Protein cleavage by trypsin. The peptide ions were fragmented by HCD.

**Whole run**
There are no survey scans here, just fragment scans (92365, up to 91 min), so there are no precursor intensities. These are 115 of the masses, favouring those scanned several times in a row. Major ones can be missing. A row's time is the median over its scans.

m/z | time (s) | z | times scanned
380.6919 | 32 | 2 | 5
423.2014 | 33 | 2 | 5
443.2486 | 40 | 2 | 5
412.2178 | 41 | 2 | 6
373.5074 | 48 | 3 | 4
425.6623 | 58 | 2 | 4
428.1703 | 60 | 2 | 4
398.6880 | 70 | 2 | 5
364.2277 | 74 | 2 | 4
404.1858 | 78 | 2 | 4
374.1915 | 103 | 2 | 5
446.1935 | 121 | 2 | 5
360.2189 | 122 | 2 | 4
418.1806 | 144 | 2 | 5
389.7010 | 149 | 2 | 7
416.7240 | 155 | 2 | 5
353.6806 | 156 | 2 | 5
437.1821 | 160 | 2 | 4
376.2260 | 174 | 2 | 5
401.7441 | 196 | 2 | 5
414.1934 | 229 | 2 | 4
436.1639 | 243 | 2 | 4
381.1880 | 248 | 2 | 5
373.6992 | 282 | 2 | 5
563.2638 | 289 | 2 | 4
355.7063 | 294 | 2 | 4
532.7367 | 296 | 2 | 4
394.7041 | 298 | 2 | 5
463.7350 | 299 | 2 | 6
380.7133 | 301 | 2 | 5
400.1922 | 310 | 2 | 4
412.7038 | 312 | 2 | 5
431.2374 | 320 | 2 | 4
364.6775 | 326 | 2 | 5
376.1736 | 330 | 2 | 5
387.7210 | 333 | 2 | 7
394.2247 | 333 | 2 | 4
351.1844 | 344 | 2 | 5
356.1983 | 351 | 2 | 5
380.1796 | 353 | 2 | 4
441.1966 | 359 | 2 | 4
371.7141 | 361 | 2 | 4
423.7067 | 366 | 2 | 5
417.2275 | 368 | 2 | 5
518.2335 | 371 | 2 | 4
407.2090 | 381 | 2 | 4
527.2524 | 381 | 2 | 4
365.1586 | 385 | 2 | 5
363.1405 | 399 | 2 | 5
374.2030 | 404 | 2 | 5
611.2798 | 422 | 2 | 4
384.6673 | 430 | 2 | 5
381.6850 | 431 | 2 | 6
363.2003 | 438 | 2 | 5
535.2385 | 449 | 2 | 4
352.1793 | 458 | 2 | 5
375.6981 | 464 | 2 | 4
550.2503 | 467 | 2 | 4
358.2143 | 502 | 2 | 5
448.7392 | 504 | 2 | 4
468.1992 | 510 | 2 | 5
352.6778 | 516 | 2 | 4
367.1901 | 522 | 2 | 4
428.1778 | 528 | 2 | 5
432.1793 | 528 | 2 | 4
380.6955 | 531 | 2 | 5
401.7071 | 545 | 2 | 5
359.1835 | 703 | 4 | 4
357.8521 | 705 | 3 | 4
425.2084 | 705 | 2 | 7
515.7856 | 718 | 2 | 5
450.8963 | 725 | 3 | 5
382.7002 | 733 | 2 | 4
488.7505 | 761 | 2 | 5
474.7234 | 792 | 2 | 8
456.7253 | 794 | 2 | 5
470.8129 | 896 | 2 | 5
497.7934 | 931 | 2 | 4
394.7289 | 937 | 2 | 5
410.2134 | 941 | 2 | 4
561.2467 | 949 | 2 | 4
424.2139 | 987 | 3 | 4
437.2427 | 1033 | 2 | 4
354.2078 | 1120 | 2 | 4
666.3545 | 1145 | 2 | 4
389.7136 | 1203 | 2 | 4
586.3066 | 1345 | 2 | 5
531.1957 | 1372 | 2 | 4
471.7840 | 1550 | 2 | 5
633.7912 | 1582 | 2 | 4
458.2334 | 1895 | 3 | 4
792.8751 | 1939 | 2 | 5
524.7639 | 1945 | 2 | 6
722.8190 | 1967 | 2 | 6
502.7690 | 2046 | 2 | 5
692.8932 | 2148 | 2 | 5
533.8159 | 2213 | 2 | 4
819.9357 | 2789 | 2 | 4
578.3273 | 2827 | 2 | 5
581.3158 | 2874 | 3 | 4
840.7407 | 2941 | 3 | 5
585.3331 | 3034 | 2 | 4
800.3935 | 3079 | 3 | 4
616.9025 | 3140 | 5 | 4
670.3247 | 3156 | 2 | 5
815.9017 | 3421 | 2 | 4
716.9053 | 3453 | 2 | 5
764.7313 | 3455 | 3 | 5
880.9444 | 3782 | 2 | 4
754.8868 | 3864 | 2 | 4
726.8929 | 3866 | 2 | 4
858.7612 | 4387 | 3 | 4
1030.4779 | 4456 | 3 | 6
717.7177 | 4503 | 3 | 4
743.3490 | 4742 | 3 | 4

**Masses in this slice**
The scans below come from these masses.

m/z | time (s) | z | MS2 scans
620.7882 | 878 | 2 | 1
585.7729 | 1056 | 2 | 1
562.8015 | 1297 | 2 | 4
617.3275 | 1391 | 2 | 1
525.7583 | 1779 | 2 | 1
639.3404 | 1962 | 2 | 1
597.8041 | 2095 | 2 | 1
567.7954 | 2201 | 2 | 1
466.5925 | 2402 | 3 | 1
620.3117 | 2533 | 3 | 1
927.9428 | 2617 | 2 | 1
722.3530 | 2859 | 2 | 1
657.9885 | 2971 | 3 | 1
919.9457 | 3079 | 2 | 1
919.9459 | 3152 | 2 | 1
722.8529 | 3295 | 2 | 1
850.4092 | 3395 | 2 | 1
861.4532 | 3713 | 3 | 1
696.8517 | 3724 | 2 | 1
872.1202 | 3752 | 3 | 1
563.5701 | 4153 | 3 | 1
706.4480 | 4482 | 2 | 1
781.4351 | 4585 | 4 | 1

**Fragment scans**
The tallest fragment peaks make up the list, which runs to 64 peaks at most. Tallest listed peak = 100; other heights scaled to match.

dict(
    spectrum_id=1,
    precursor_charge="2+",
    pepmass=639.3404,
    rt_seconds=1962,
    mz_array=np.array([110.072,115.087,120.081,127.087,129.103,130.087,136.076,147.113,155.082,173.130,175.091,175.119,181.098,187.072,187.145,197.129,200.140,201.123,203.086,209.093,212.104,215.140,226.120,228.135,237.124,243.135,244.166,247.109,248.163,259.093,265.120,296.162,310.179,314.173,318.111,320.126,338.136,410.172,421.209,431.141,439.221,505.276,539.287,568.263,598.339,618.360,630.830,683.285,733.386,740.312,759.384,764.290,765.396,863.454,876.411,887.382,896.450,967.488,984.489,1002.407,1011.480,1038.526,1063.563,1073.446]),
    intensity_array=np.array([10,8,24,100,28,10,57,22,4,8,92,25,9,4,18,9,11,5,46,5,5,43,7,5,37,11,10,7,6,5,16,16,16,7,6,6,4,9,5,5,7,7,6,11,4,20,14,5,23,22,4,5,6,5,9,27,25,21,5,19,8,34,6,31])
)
Proposed peptides:
- RLAAGEWFTAR | 0.60
Peak annotations: 175.119 (y1); 598.339 (b6); 630.830 (precursor-17^2+); 120.081 (imm. F)
Probably mixed in: AMADFGDEEYK (2+), giving 147.113 (y1); 203.086 (b2); 310.179 (y2); 439.221 (y3); 568.263 (y4); 683.285 (y5); 740.312 (y6); 887.382 (y7); 1002.407 (y8); 1073.446 (y9)

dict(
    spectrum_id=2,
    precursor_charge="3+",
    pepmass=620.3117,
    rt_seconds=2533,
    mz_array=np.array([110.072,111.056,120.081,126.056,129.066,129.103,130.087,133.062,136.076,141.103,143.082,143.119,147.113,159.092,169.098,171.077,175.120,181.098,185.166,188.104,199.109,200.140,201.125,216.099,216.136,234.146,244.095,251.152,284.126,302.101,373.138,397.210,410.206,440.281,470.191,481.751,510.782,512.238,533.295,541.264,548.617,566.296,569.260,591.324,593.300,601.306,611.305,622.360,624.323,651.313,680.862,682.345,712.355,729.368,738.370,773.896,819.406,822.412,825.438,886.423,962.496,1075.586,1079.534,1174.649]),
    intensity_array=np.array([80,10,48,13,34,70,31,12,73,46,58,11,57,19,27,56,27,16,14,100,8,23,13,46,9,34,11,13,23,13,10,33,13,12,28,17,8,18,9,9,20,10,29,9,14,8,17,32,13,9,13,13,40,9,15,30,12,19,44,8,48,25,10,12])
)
Proposed peptides:
- NTPADGEVIHLTVDYSK | 0.99
Peak annotations: 147.113 (y1); 234.146 (y2); 397.210 (y3); 199.109 (y3^2+); 512.238 (y4); 611.305 (y5); 712.355 (y6); 825.438 (y7); 962.496 (y8); 481.751 (y8^2+); 1075.586 (y9); 1174.649 (y10); 680.862 (y12^2+); 738.370 (y13^2+); 773.896 (y14^2+); 548.617 (y15^3+); 216.099 (b2); 129.103 (y1-18); 130.087 (y1-17); 216.136 (y2-18); 593.300 (y5-18); 729.368 (y13-18^2+); 188.104 (a2); 141.103 (PA-28 internal); 169.098 (PA internal); 201.125 (TV internal); 244.095 (ADG internal); 251.152 (IH internal); 284.126 (PAD internal); 302.101 (DGE internal); 373.138 (ADGE internal); 470.191 (PADGE internal); 569.260 (PADGEV internal); 110.072 (imm. H); 136.076 (imm. Y)

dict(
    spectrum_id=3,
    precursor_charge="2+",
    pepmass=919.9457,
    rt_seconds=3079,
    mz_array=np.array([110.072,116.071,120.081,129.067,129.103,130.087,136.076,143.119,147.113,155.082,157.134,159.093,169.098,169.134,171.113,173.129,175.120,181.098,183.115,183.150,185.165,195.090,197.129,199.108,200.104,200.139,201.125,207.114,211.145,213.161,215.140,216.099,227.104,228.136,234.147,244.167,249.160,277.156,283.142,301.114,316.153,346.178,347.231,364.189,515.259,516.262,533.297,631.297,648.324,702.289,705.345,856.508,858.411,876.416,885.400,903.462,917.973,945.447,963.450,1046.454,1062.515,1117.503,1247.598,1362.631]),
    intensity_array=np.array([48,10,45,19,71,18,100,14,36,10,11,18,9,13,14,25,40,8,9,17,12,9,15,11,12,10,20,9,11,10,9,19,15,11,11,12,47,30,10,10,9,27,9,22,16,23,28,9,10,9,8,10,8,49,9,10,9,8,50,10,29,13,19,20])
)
Proposed peptides:
- LYSIN[+0.9840]GQVSPMDGELSK | 0.90
Peak annotations: 147.113 (y1); 234.147 (y2); 347.231 (y3); 533.297 (y5); 648.324 (y6); 876.416 (y8); 963.450 (y9); 1062.515 (y10); 1247.598 (y12); 1362.631 (y13); 277.156 (b2); 364.189 (b3); 129.103 (y1-18); 130.087 (y1-17); 516.262 (y5-17); 631.297 (y6-17); 858.411 (y8-18); 945.447 (y9-18); 346.178 (b3-18); 249.160 (a2); 173.129 (SI-28 internal); 183.115 (SI-18 internal); 200.139 (QV-28 internal); 201.125 (SI internal); 228.136 (QV internal); 301.114 (N[+0.9840]GQ internal); 316.153 (SIN[+0.9840] internal); 136.076 (imm. Y)

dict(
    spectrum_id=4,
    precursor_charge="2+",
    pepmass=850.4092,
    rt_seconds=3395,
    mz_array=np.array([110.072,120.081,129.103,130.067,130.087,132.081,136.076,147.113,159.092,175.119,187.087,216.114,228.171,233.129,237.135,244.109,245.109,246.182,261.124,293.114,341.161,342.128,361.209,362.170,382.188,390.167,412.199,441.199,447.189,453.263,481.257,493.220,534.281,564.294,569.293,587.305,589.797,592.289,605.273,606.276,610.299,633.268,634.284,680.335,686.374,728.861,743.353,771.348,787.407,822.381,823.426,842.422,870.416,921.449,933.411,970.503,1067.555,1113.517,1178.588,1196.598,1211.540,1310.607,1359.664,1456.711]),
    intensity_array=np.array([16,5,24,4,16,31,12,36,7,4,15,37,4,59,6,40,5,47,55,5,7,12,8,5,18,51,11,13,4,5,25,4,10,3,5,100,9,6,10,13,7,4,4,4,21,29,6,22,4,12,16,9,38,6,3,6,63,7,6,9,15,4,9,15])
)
Proposed peptides:
- GWPYEPFHVPEDVK | 0.99
Peak annotations: 147.113 (y1); 246.182 (y2); 361.209 (y3); 587.305 (y5); 686.374 (y6); 823.426 (y7); 970.503 (y8); 1067.555 (y9); 534.281 (y9^2+); 1196.598 (y10); 1359.664 (y11); 680.335 (y11^2+); 1456.711 (y12); 728.861 (y12^2+); 244.109 (b2); 341.161 (b3); 633.268 (b5); 1113.517 (b9); 129.103 (y1-18); 130.087 (y1-17); 228.171 (y2-18); 569.293 (y5-18); 1178.588 (y10-18); 589.797 (y10-18^2+); 216.114 (a2); 605.273 (a5); 233.129 (PY-28 internal); 237.135 (HV internal); 261.124 (PY internal); 293.114 (YE internal); 342.128 (PED internal); 382.188 (PFH internal); 390.167 (PYE internal); 441.199 (VPED internal); 481.257 (PFHV internal); 771.348 (PYEPFH internal); 110.072 (imm. H); 120.081 (imm. F); 136.076 (imm. Y); 159.092 (imm. W)

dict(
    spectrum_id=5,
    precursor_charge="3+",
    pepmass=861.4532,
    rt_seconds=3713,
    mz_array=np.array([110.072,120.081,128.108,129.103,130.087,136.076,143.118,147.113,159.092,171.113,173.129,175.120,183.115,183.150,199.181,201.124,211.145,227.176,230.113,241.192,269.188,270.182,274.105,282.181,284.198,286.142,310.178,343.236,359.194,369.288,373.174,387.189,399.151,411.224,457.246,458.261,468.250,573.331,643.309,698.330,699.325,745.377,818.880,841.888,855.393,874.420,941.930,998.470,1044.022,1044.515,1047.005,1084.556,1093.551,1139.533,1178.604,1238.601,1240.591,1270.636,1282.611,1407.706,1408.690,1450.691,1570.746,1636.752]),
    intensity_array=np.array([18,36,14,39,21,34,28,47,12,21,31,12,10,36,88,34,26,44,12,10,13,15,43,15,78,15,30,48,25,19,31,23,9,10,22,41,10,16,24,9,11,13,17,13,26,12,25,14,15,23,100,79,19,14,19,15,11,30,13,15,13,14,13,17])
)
Proposed peptides:
- ILGIVTQTSVYHWPIEGDTEPVK | 0.50
- IIGIVTQTSVYHWPIEGDTEPVK | 0.50
Peak annotations for the leading candidate: 147.113 (y1); 343.236 (y3); 573.331 (y5); 745.377 (y7); 874.420 (y8); 1084.556 (y10); 1270.636 (y11); 1407.706 (y12); 1044.022 (y18^2+); 1093.551 (y19^2+); 1178.604 (y21^2+); 227.176 (b2); 284.198 (b3); 129.103 (y1-18); 130.087 (y1-17); 199.181 (a2); 270.182 (GIV internal); 274.105 (GDT internal); 110.072 (imm. H); 136.076 (imm. Y); 159.092 (imm. W); 1044.515 (y18^2+ iso1)
Probably mixed in: VTDGLPLAEGLDDGRDVPDADFYK (3+), giving 201.124 (b2); 310.178 (y2); 373.174 (b4); 457.246 (y3); 643.309 (y5); 855.393 (y7); 1282.611 (y11)

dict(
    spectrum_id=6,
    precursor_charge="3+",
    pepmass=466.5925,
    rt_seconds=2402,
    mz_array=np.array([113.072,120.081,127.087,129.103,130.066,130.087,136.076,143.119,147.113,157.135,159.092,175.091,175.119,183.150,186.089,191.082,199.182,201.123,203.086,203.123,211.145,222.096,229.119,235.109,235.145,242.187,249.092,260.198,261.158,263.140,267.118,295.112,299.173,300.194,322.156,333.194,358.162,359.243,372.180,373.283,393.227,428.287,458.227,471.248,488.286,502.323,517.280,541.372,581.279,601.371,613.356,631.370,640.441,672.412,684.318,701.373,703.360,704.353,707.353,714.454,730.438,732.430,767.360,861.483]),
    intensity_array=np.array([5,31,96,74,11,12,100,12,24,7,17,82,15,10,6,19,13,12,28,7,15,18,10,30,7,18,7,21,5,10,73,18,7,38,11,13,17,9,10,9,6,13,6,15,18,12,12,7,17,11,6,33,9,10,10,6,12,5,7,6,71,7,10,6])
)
Proposed peptides:
- KVDDPELLEAIR | 0.90
Peak annotations: 175.119 (y1); 359.243 (y3); 488.286 (y4); 601.371 (y5); 714.454 (y6); 458.227 (b4); 684.318 (b6); 211.145 (b2-17)

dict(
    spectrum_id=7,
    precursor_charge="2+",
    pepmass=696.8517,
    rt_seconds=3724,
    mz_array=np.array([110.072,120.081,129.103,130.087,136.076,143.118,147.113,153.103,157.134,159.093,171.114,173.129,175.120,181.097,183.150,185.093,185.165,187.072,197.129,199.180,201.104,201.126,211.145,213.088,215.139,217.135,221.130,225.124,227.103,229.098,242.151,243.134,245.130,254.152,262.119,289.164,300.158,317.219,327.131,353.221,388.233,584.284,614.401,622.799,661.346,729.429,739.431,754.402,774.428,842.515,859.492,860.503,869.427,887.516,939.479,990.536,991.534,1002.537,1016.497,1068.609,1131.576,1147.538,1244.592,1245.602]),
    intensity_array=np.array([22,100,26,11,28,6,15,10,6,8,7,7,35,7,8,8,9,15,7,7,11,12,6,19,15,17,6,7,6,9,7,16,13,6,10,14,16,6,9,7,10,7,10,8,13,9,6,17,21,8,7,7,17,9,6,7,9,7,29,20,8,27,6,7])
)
Proposed peptides:
- FNEDILSVWNR | 0.99
Peak annotations: 175.120 (y1); 289.164 (y2); 661.346 (y5); 774.428 (y6); 887.516 (y7); 1002.537 (y8); 1131.576 (y9); 1245.602 (y10); 262.119 (b2); 120.081 (imm. F); 159.093 (imm. W)

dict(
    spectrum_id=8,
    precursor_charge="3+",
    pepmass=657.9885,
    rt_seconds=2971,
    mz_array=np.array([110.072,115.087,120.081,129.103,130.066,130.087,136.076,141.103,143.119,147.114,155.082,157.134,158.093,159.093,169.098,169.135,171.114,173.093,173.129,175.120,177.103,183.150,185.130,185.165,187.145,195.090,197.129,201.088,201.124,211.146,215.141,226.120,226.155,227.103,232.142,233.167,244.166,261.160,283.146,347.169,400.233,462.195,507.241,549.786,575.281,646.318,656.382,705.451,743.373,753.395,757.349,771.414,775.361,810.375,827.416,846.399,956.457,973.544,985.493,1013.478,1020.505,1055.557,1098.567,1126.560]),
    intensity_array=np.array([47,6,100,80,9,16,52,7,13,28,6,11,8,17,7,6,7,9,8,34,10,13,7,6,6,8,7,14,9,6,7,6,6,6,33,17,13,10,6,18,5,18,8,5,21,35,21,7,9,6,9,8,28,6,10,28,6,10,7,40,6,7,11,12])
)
Proposed peptides: none found

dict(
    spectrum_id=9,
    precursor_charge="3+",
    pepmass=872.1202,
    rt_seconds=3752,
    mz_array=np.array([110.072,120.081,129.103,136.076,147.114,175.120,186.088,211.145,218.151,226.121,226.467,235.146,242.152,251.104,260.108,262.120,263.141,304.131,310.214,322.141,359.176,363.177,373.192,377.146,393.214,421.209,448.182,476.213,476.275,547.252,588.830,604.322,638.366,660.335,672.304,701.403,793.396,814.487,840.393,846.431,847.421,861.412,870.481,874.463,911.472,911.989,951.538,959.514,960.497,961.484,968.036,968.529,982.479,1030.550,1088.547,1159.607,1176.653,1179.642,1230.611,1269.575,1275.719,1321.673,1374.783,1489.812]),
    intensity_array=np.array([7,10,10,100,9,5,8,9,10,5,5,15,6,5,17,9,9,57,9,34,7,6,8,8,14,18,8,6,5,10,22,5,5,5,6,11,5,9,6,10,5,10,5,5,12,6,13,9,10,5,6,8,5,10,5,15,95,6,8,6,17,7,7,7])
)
Proposed peptides:
- ASYVMQLANFDVVPQHIQNQLAK | 0.99
Peak annotations: 147.114 (y1); 218.151 (y2); 701.403 (y6); 814.487 (y7); 951.538 (y8); 476.275 (y8^2+); 1176.653 (y10); 588.830 (y10^2+); 1275.719 (y11); 638.366 (y11^2+); 1374.783 (y12); 1489.812 (y13); 968.036 (y17^2+); 322.141 (b3); 421.209 (b4); 793.396 (b7); 129.103 (y1-18); 959.514 (y17-17^2+); 304.131 (b3-18); 846.431 (b8-18); 393.214 (a4); 186.088 (AN internal); 226.121 (PQ internal); 235.146 (YV-28 internal); 242.152 (QL internal); 251.104 (SY internal); 260.108 (MQ internal); 262.120 (NF internal); 263.141 (YV internal); 359.176 (VMQ internal); 363.177 (PQH internal); 373.192 (MQL internal); 377.146 (NFD internal); 448.182 (ANFD internal); 476.213 (NFDV internal); 604.322 (PQHIQ internal); 110.072 (imm. H); 120.081 (imm. F); 136.076 (imm. Y)
Probably mixed in: VHDDM[+15.9949]LLAASEALAAQVTEEHFAK (3+), giving 840.393 (b7); 861.412 (y7); 1088.547 (y9); 1230.611 (y11)

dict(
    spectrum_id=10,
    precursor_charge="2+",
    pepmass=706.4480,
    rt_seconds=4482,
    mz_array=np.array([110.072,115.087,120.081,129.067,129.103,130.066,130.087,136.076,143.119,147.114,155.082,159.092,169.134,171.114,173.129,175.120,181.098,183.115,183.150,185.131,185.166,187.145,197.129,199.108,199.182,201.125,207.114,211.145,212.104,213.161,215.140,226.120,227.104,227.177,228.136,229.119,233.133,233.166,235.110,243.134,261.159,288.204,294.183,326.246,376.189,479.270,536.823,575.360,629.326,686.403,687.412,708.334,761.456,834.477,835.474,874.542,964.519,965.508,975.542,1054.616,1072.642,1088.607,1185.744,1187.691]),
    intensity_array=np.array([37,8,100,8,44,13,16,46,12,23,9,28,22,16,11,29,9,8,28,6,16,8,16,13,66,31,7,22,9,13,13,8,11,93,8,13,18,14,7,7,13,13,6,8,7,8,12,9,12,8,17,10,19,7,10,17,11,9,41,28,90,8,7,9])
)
Proposed peptides:
- ILIPTLSVLSLSR | 0.90
Peak annotations: 175.120 (y1); 575.360 (y5); 761.456 (y7); 874.542 (y8); 1072.642 (y10); 536.823 (y10^2+); 227.177 (b2); 199.182 (a2)

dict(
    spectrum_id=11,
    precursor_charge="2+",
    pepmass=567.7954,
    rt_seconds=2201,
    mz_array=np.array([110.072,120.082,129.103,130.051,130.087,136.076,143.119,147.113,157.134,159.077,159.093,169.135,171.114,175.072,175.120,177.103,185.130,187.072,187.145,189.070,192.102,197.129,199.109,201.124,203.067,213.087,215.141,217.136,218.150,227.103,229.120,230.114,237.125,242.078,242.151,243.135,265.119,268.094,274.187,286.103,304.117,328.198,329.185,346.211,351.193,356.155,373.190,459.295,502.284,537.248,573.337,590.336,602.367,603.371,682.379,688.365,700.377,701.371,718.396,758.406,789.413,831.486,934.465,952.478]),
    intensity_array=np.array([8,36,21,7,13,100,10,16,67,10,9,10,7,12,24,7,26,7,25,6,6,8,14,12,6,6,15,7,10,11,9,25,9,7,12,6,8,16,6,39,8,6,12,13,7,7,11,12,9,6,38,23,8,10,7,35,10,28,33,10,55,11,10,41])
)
Proposed peptides:
- DSTIQMLQAK | 0.99
Peak annotations: 147.113 (y1); 218.150 (y2); 346.211 (y3); 459.295 (y4); 590.336 (y5); 718.396 (y6); 831.486 (y7); 203.067 (b2); 304.117 (b3); 129.103 (y1-18); 130.087 (y1-17); 201.124 (y2-17); 328.198 (y3-18); 329.185 (y3-17); 701.371 (y6-17); 351.193 (y6-17^2+); 286.103 (b3-18); 175.072 (a2); 373.190 (IQM internal)

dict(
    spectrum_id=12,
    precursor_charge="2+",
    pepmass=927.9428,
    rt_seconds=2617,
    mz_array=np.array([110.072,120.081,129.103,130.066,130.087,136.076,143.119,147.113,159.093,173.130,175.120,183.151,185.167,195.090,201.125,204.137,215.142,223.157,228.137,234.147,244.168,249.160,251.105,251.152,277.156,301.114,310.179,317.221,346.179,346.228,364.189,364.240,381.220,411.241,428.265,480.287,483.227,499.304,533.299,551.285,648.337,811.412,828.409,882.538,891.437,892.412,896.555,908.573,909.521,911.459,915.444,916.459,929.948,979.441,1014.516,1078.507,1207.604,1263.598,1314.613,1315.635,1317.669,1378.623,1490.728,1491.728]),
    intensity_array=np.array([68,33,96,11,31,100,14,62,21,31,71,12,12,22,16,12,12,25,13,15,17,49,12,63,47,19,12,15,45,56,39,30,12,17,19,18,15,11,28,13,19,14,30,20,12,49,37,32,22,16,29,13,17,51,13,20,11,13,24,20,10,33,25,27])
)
Against scan 3, the neutral mass is about 15.99 Da heavier. The peaks in common include scan 3's b2, b3, y1, y2 and y5. Moved by the same mass: scan 3's y8 to 892.412, y9 to 979.441, y10 to 1078.507, y12 to 1263.598, y13 to 1378.623.
Proposed peptides:
- LYSIN[+0.9840]GQVSPM[+15.9949]DGELSK | 0.90
Peak annotations: 147.113 (y1); 234.147 (y2); 533.299 (y5); 892.412 (y8); 979.441 (y9); 1078.507 (y10); 1263.598 (y12); 1378.623 (y13); 1491.728 (y14); 277.156 (b2); 364.189 (b3); 129.103 (y1-18); 130.087 (y1-17); 828.409 (y8-64); 915.444 (y9-64); 1014.516 (y10-64); 346.179 (b3-18); 249.160 (a2); 301.114 (N[+0.9840]GQ internal); 136.076 (imm. Y)

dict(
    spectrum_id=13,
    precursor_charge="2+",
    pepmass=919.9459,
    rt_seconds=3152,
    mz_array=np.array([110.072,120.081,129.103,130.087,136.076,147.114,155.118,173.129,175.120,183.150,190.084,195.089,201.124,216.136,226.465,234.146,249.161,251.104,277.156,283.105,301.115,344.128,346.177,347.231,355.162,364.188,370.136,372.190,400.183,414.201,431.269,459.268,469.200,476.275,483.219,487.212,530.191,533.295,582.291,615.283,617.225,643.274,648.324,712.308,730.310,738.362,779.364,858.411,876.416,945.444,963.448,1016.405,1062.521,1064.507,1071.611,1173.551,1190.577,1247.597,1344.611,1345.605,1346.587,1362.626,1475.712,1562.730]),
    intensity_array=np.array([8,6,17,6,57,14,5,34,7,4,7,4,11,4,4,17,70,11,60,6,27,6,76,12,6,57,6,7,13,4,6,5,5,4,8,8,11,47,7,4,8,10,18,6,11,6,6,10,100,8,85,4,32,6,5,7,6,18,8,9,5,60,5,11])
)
The same precursor as scan 3. Shared peaks include that scan's y3, y5, y6, y8, y9, y10, y12 and y13.
Proposed peptides:
- LYSIN[+0.9840]GQVSPMDGELSK | 0.99
Peak annotations: 147.114 (y1); 234.146 (y2); 347.231 (y3); 476.275 (y4); 533.295 (y5); 648.324 (y6); 779.364 (y7); 876.416 (y8); 963.448 (y9); 1062.521 (y10); 1190.577 (y11); 1247.597 (y12); 1362.626 (y13); 1475.712 (y14); 738.362 (y14^2+); 1562.730 (y15); 277.156 (b2); 364.188 (b3); 129.103 (y1-18); 130.087 (y1-17); 216.136 (y2-18); 858.411 (y8-18); 945.444 (y9-18); 1344.611 (y13-18); 346.177 (b3-18); 1345.605 (b13-18); 1346.587 (b13-17); 249.161 (a2); 173.129 (SI-28 internal); 201.124 (SI internal); 251.104 (YS internal); 301.115 (N[+0.9840]GQ internal); 344.128 (PMD internal); 372.190 (GQVS internal); 400.183 (N[+0.9840]GQV internal); 414.201 (IN[+0.9840]GQ internal); 530.191 (PMDGE internal); 643.274 (PMDGEL internal); 136.076 (imm. Y)

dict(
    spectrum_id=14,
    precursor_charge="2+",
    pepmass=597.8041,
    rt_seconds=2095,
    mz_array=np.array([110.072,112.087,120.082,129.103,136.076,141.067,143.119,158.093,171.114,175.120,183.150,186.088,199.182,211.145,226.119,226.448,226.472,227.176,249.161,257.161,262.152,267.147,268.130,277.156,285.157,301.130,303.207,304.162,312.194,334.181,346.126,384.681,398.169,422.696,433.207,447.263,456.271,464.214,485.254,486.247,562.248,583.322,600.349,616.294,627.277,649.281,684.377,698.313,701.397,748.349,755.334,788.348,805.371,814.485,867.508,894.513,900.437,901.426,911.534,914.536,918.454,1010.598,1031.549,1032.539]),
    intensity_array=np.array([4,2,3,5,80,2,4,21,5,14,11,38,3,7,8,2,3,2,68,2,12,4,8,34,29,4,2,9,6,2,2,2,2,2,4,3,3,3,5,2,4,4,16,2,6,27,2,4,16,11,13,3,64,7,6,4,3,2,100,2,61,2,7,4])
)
Proposed peptides:
- YLLGVSEEER | 0.60
- YLLGVTDEER | 0.35
Peak annotations for the leading candidate: 175.120 (y1); 304.162 (y2); 433.207 (y3); 562.248 (y4); 649.281 (y5); 748.349 (y6); 805.371 (y7); 918.454 (y8); 1031.549 (y9); 277.156 (b2); 447.263 (b4); 158.093 (y1-17); 788.348 (y7-17); 900.437 (y8-18); 901.426 (y8-17); 249.161 (a2); 143.119 (LG-28 internal); 171.114 (LG internal); 199.182 (LL-28 internal); 227.176 (LL internal); 346.126 (SEE internal); 112.087 (imm. R-17); 136.076 (imm. Y)

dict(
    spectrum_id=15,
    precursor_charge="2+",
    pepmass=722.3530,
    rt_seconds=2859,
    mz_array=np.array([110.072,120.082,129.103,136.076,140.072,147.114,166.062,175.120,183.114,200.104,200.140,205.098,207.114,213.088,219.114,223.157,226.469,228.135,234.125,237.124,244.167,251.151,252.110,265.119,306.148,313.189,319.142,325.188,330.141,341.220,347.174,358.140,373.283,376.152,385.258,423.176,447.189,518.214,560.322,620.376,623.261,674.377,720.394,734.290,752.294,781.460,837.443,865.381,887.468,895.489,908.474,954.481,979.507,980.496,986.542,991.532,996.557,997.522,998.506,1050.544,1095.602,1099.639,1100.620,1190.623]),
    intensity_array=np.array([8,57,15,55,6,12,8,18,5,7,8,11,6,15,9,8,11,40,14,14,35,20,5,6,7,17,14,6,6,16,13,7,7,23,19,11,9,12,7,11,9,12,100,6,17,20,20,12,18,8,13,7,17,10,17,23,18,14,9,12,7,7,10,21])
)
Proposed peptides:
- ETYAAAYGEDLLK | 0.99
Peak annotations: 147.114 (y1); 373.283 (y3); 674.377 (y6); 837.443 (y7); 908.474 (y8); 979.507 (y9); 1050.544 (y10); 129.103 (y1-18); 213.088 (b2-18); 376.152 (b3-18); 447.189 (b4-18); 136.076 (imm. Y)

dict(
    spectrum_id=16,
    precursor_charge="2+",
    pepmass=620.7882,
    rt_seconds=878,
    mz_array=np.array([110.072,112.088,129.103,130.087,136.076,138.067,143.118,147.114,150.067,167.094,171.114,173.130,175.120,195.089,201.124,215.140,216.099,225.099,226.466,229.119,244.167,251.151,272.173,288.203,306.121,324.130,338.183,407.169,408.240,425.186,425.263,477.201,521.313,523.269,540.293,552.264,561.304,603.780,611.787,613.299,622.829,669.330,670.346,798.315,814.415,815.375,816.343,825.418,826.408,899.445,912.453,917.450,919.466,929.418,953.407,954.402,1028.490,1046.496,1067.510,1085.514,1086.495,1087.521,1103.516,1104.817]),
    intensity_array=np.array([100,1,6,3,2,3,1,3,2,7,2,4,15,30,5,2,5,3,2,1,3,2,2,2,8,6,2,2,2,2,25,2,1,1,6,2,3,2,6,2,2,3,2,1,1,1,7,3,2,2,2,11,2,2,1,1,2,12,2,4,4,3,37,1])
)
Proposed peptides:
- HGETFEDHLR | 0.99
Peak annotations: 175.120 (y1); 288.203 (y2); 425.263 (y3); 540.293 (y4); 669.330 (y5); 917.450 (y7); 1046.496 (y8); 1103.516 (y9); 552.264 (y9^2+); 195.089 (b2); 324.130 (b3); 425.186 (b4); 408.240 (y3-17); 523.269 (y4-17); 899.445 (y7-18); 1028.490 (y8-18); 1085.514 (y9-18); 1086.495 (y9-17); 306.121 (b3-18); 407.169 (b4-18); 798.315 (b7-18); 167.094 (a2); 611.787 (precursor-18^2+); 251.151 (HL internal); 110.072 (imm. H); 112.088 (imm. R-17)

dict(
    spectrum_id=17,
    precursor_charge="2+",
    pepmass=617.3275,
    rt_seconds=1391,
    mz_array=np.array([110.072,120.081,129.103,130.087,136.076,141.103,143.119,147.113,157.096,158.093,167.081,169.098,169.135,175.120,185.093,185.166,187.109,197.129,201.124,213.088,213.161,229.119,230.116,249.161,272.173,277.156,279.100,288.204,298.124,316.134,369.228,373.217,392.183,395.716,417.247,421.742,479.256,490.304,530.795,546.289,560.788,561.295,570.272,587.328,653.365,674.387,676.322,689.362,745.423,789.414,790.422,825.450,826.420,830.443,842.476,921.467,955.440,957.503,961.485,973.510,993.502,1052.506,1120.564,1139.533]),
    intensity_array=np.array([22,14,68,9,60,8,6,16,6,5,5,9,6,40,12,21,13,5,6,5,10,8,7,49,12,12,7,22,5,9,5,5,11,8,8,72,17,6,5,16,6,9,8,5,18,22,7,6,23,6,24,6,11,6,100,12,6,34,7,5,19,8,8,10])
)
Proposed peptides:
- LYDPAKEELR | 0.99
Peak annotations: 175.120 (y1); 288.204 (y2); 417.247 (y3); 546.289 (y4); 674.387 (y5); 745.423 (y6); 373.217 (y6^2+); 842.476 (y7); 421.742 (y7^2+); 957.503 (y8); 479.256 (y8^2+); 1120.564 (y9); 560.788 (y9^2+); 277.156 (b2); 392.183 (b3); 158.093 (y1-17); 825.450 (y7-17); 249.161 (a2); 141.103 (PA-28 internal); 169.098 (PA internal); 185.093 (DP-28 internal); 213.088 (DP internal); 279.100 (YD internal); 136.076 (imm. Y)

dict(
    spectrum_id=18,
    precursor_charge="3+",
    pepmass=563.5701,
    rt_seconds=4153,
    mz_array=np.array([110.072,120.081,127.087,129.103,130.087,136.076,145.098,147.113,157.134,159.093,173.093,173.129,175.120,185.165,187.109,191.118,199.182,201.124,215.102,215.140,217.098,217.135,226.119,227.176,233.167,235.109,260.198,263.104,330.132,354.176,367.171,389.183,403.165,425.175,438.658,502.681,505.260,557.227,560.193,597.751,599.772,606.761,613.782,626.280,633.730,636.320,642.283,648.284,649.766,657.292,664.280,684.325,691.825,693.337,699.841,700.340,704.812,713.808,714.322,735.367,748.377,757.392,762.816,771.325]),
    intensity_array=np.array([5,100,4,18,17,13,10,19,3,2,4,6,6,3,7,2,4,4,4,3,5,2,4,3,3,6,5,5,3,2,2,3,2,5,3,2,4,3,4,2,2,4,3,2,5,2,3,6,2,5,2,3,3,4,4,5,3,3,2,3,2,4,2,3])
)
Proposed peptides:
- FDVDVFDSTSDYLK + a calcium ion in place of two protons (+37.947 Da) (site open) | 0.90
Peak annotations: 147.113 (y1); 260.198 (y2); 557.227 (y9^2+); 606.761 (y10^2+); 664.280 (y11^2+); 713.808 (y12^2+); 771.325 (y13^2+); 263.104 (b2); 129.103 (y1-18); 130.087 (y1-17); 597.751 (y10-18^2+); 762.816 (y13-17^2+); 235.109 (a2); 187.109 (DV-28 internal); 215.102 (DV internal); 330.132 (DVD internal); 120.081 (imm. F); 136.076 (imm. Y)

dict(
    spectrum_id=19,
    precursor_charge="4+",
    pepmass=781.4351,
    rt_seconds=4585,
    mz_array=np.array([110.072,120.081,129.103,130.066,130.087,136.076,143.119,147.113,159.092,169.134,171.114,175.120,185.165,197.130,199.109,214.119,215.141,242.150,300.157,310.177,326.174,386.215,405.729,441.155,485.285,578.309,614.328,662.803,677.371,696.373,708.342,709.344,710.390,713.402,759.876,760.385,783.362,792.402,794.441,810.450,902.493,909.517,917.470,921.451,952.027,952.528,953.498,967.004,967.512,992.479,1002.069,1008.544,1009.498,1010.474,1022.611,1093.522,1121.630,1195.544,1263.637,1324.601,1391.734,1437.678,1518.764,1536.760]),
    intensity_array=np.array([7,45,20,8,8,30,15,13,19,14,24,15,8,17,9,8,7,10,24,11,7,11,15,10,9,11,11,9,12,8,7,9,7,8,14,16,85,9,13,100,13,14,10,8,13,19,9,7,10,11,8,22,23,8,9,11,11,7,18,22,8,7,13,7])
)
Proposed peptides:
- VPTPNVSVVDLVVNVAKKGITAEDVNAAFR | 0.99
Peak annotations: 175.120 (y1); 578.309 (y5); 677.371 (y6); 792.402 (y7); 921.451 (y8); 992.479 (y9); 1093.522 (y10); 1263.637 (y12); 1391.734 (y13); 696.373 (y13^2+); 902.493 (y17^2+); 952.027 (y18^2+); 197.130 (b2); 794.441 (b8); 1008.544 (b10); 1121.630 (b11); 169.134 (a2); 120.081 (imm. F); 952.528 (y18^2+ iso1)

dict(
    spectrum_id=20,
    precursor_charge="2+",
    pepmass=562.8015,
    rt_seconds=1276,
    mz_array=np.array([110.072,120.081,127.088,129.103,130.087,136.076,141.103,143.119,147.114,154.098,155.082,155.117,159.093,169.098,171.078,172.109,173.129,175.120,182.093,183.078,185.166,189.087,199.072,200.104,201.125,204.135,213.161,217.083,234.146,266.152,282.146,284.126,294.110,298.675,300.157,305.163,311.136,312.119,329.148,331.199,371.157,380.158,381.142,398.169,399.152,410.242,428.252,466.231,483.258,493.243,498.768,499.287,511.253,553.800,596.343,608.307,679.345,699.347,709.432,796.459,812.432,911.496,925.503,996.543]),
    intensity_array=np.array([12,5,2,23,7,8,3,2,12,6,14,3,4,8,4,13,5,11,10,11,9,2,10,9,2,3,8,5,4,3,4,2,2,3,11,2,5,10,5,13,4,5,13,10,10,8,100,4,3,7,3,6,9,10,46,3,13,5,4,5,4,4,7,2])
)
Proposed peptides:
- QAESIPAPPSK | 0.99
Peak annotations: 147.114 (y1); 234.146 (y2); 331.199 (y3); 428.252 (y4); 499.287 (y5); 596.343 (y6); 298.675 (y6^2+); 709.432 (y7); 796.459 (y8); 925.503 (y9); 996.543 (y10); 200.104 (b2); 329.148 (b3); 129.103 (y1-18); 130.087 (y1-17); 410.242 (y4-18); 182.093 (b2-18); 183.078 (b2-17); 311.136 (b3-18); 312.119 (b3-17); 398.169 (b4-18); 399.152 (b4-17); 511.253 (b5-18); 608.307 (b6-18); 679.345 (b7-18); 172.109 (a2); 553.800 (precursor-18^2+); 141.103 (PA-28 internal); 169.098 (PA internal); 173.129 (SI-28 internal); 189.087 (ES-28 internal); 199.072 (ES-18 internal); 201.125 (SI internal); 217.083 (ES internal); 266.152 (PAP internal); 282.146 (PPS internal)

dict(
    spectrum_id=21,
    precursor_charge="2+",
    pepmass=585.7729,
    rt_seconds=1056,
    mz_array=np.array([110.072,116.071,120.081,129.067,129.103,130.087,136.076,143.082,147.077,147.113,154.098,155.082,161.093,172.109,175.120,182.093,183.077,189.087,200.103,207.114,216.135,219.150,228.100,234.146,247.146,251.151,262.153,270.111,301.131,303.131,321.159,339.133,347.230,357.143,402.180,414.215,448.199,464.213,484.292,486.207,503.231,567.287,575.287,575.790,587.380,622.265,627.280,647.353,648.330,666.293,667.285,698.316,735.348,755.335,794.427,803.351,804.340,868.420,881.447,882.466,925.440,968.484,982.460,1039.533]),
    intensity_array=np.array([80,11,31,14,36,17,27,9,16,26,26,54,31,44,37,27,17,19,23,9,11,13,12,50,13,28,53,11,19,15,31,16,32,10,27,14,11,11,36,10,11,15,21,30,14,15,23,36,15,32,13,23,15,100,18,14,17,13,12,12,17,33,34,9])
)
Proposed peptides:
- TSGGLGAYSDSR | 0.99
Peak annotations: 175.120 (y1); 262.153 (y2); 464.213 (y4); 627.280 (y5); 698.316 (y6); 755.335 (y7); 868.420 (y8); 925.440 (y9); 982.460 (y10); 189.087 (b2); 303.131 (b4); 228.100 (b3-18); 161.093 (a2); 136.076 (imm. Y)

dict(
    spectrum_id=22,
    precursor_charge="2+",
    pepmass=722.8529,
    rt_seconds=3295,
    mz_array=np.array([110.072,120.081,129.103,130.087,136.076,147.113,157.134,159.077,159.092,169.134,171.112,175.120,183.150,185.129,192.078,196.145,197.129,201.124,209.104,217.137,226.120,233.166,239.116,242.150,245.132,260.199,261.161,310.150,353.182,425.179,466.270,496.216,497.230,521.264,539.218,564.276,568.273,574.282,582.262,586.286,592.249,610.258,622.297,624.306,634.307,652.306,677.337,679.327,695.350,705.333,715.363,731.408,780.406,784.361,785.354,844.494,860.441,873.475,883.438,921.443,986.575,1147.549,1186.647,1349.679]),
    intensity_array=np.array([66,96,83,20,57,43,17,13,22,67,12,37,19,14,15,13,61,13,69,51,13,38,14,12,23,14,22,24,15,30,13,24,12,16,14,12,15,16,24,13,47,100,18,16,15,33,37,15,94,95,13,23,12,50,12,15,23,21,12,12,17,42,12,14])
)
Proposed peptides:
- IMYEQFQNMLK | 0.90
Peak annotations: 147.113 (y1); 260.199 (y2); 780.406 (y6); 245.132 (b2); 129.103 (y1-18); 130.087 (y1-17); 217.137 (a2); 120.081 (imm. F); 136.076 (imm. Y)

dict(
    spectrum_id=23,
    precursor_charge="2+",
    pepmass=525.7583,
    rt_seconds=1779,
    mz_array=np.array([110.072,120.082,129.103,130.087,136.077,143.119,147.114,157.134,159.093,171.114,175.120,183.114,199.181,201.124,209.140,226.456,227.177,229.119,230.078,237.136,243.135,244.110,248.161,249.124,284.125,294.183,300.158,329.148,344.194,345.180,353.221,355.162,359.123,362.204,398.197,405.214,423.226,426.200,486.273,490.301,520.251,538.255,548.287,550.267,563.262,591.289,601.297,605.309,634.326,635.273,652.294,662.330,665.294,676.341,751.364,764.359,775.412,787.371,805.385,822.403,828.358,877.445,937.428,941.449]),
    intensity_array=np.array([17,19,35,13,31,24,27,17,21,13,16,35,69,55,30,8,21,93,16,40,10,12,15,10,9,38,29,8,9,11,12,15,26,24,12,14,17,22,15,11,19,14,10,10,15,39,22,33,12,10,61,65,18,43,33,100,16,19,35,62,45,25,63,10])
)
Proposed peptides:
- LDAVNDEFK | 0.99
Peak annotations: 147.114 (y1); 294.183 (y2); 423.226 (y3); 538.255 (y4); 652.294 (y5); 751.364 (y6); 822.403 (y7); 937.428 (y8); 229.119 (b2); 300.158 (b3); 129.103 (y1-18); 130.087 (y1-17); 405.214 (y3-18); 635.273 (y5-17); 805.385 (y7-17); 201.124 (a2); 329.148 (VND internal); 359.123 (NDE internal); 120.082 (imm. F)

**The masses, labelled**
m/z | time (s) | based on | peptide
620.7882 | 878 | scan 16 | HGETFEDHLR
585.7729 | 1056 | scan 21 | TSGGLGAYSDSR
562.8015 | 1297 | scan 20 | QAESIPAPPSK
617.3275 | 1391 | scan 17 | LYDPAKEELR
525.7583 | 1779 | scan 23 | LDAVNDEFK
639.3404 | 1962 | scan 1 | RLAAGEWFTAR (uncertain)
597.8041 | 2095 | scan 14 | YLLGVSEEER (uncertain)
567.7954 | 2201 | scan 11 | DSTIQMLQAK
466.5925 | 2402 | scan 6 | KVDDPELLEAIR
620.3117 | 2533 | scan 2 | NTPADGEVIHLTVDYSK
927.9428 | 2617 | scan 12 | LYSIN[+0.9840]GQVSPM[+15.9949]DGELSK
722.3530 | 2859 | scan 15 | ETYAAAYGEDLLK
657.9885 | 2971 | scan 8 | no label
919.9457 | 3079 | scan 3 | LYSIN[+0.9840]GQVSPMDGELSK
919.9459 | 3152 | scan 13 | LYSIN[+0.9840]GQVSPMDGELSK
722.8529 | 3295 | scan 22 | IMYEQFQNMLK
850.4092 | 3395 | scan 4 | GWPYEPFHVPEDVK
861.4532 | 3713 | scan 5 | ILGIVTQTSVYHWPIEGDTEPVK (I or L uncertain)
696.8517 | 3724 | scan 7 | FNEDILSVWNR
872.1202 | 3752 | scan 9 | ASYVMQLANFDVVPQHIQNQLAK
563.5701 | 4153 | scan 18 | FDVDVFDSTSDYLK plus a calcium ion in place of two protons (+37.947 Da), site not determined
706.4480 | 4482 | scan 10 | ILIPTLSVLSLSR
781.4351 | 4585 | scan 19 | VPTPNVSVVDLVVNVAKKGITAEDVNAAFR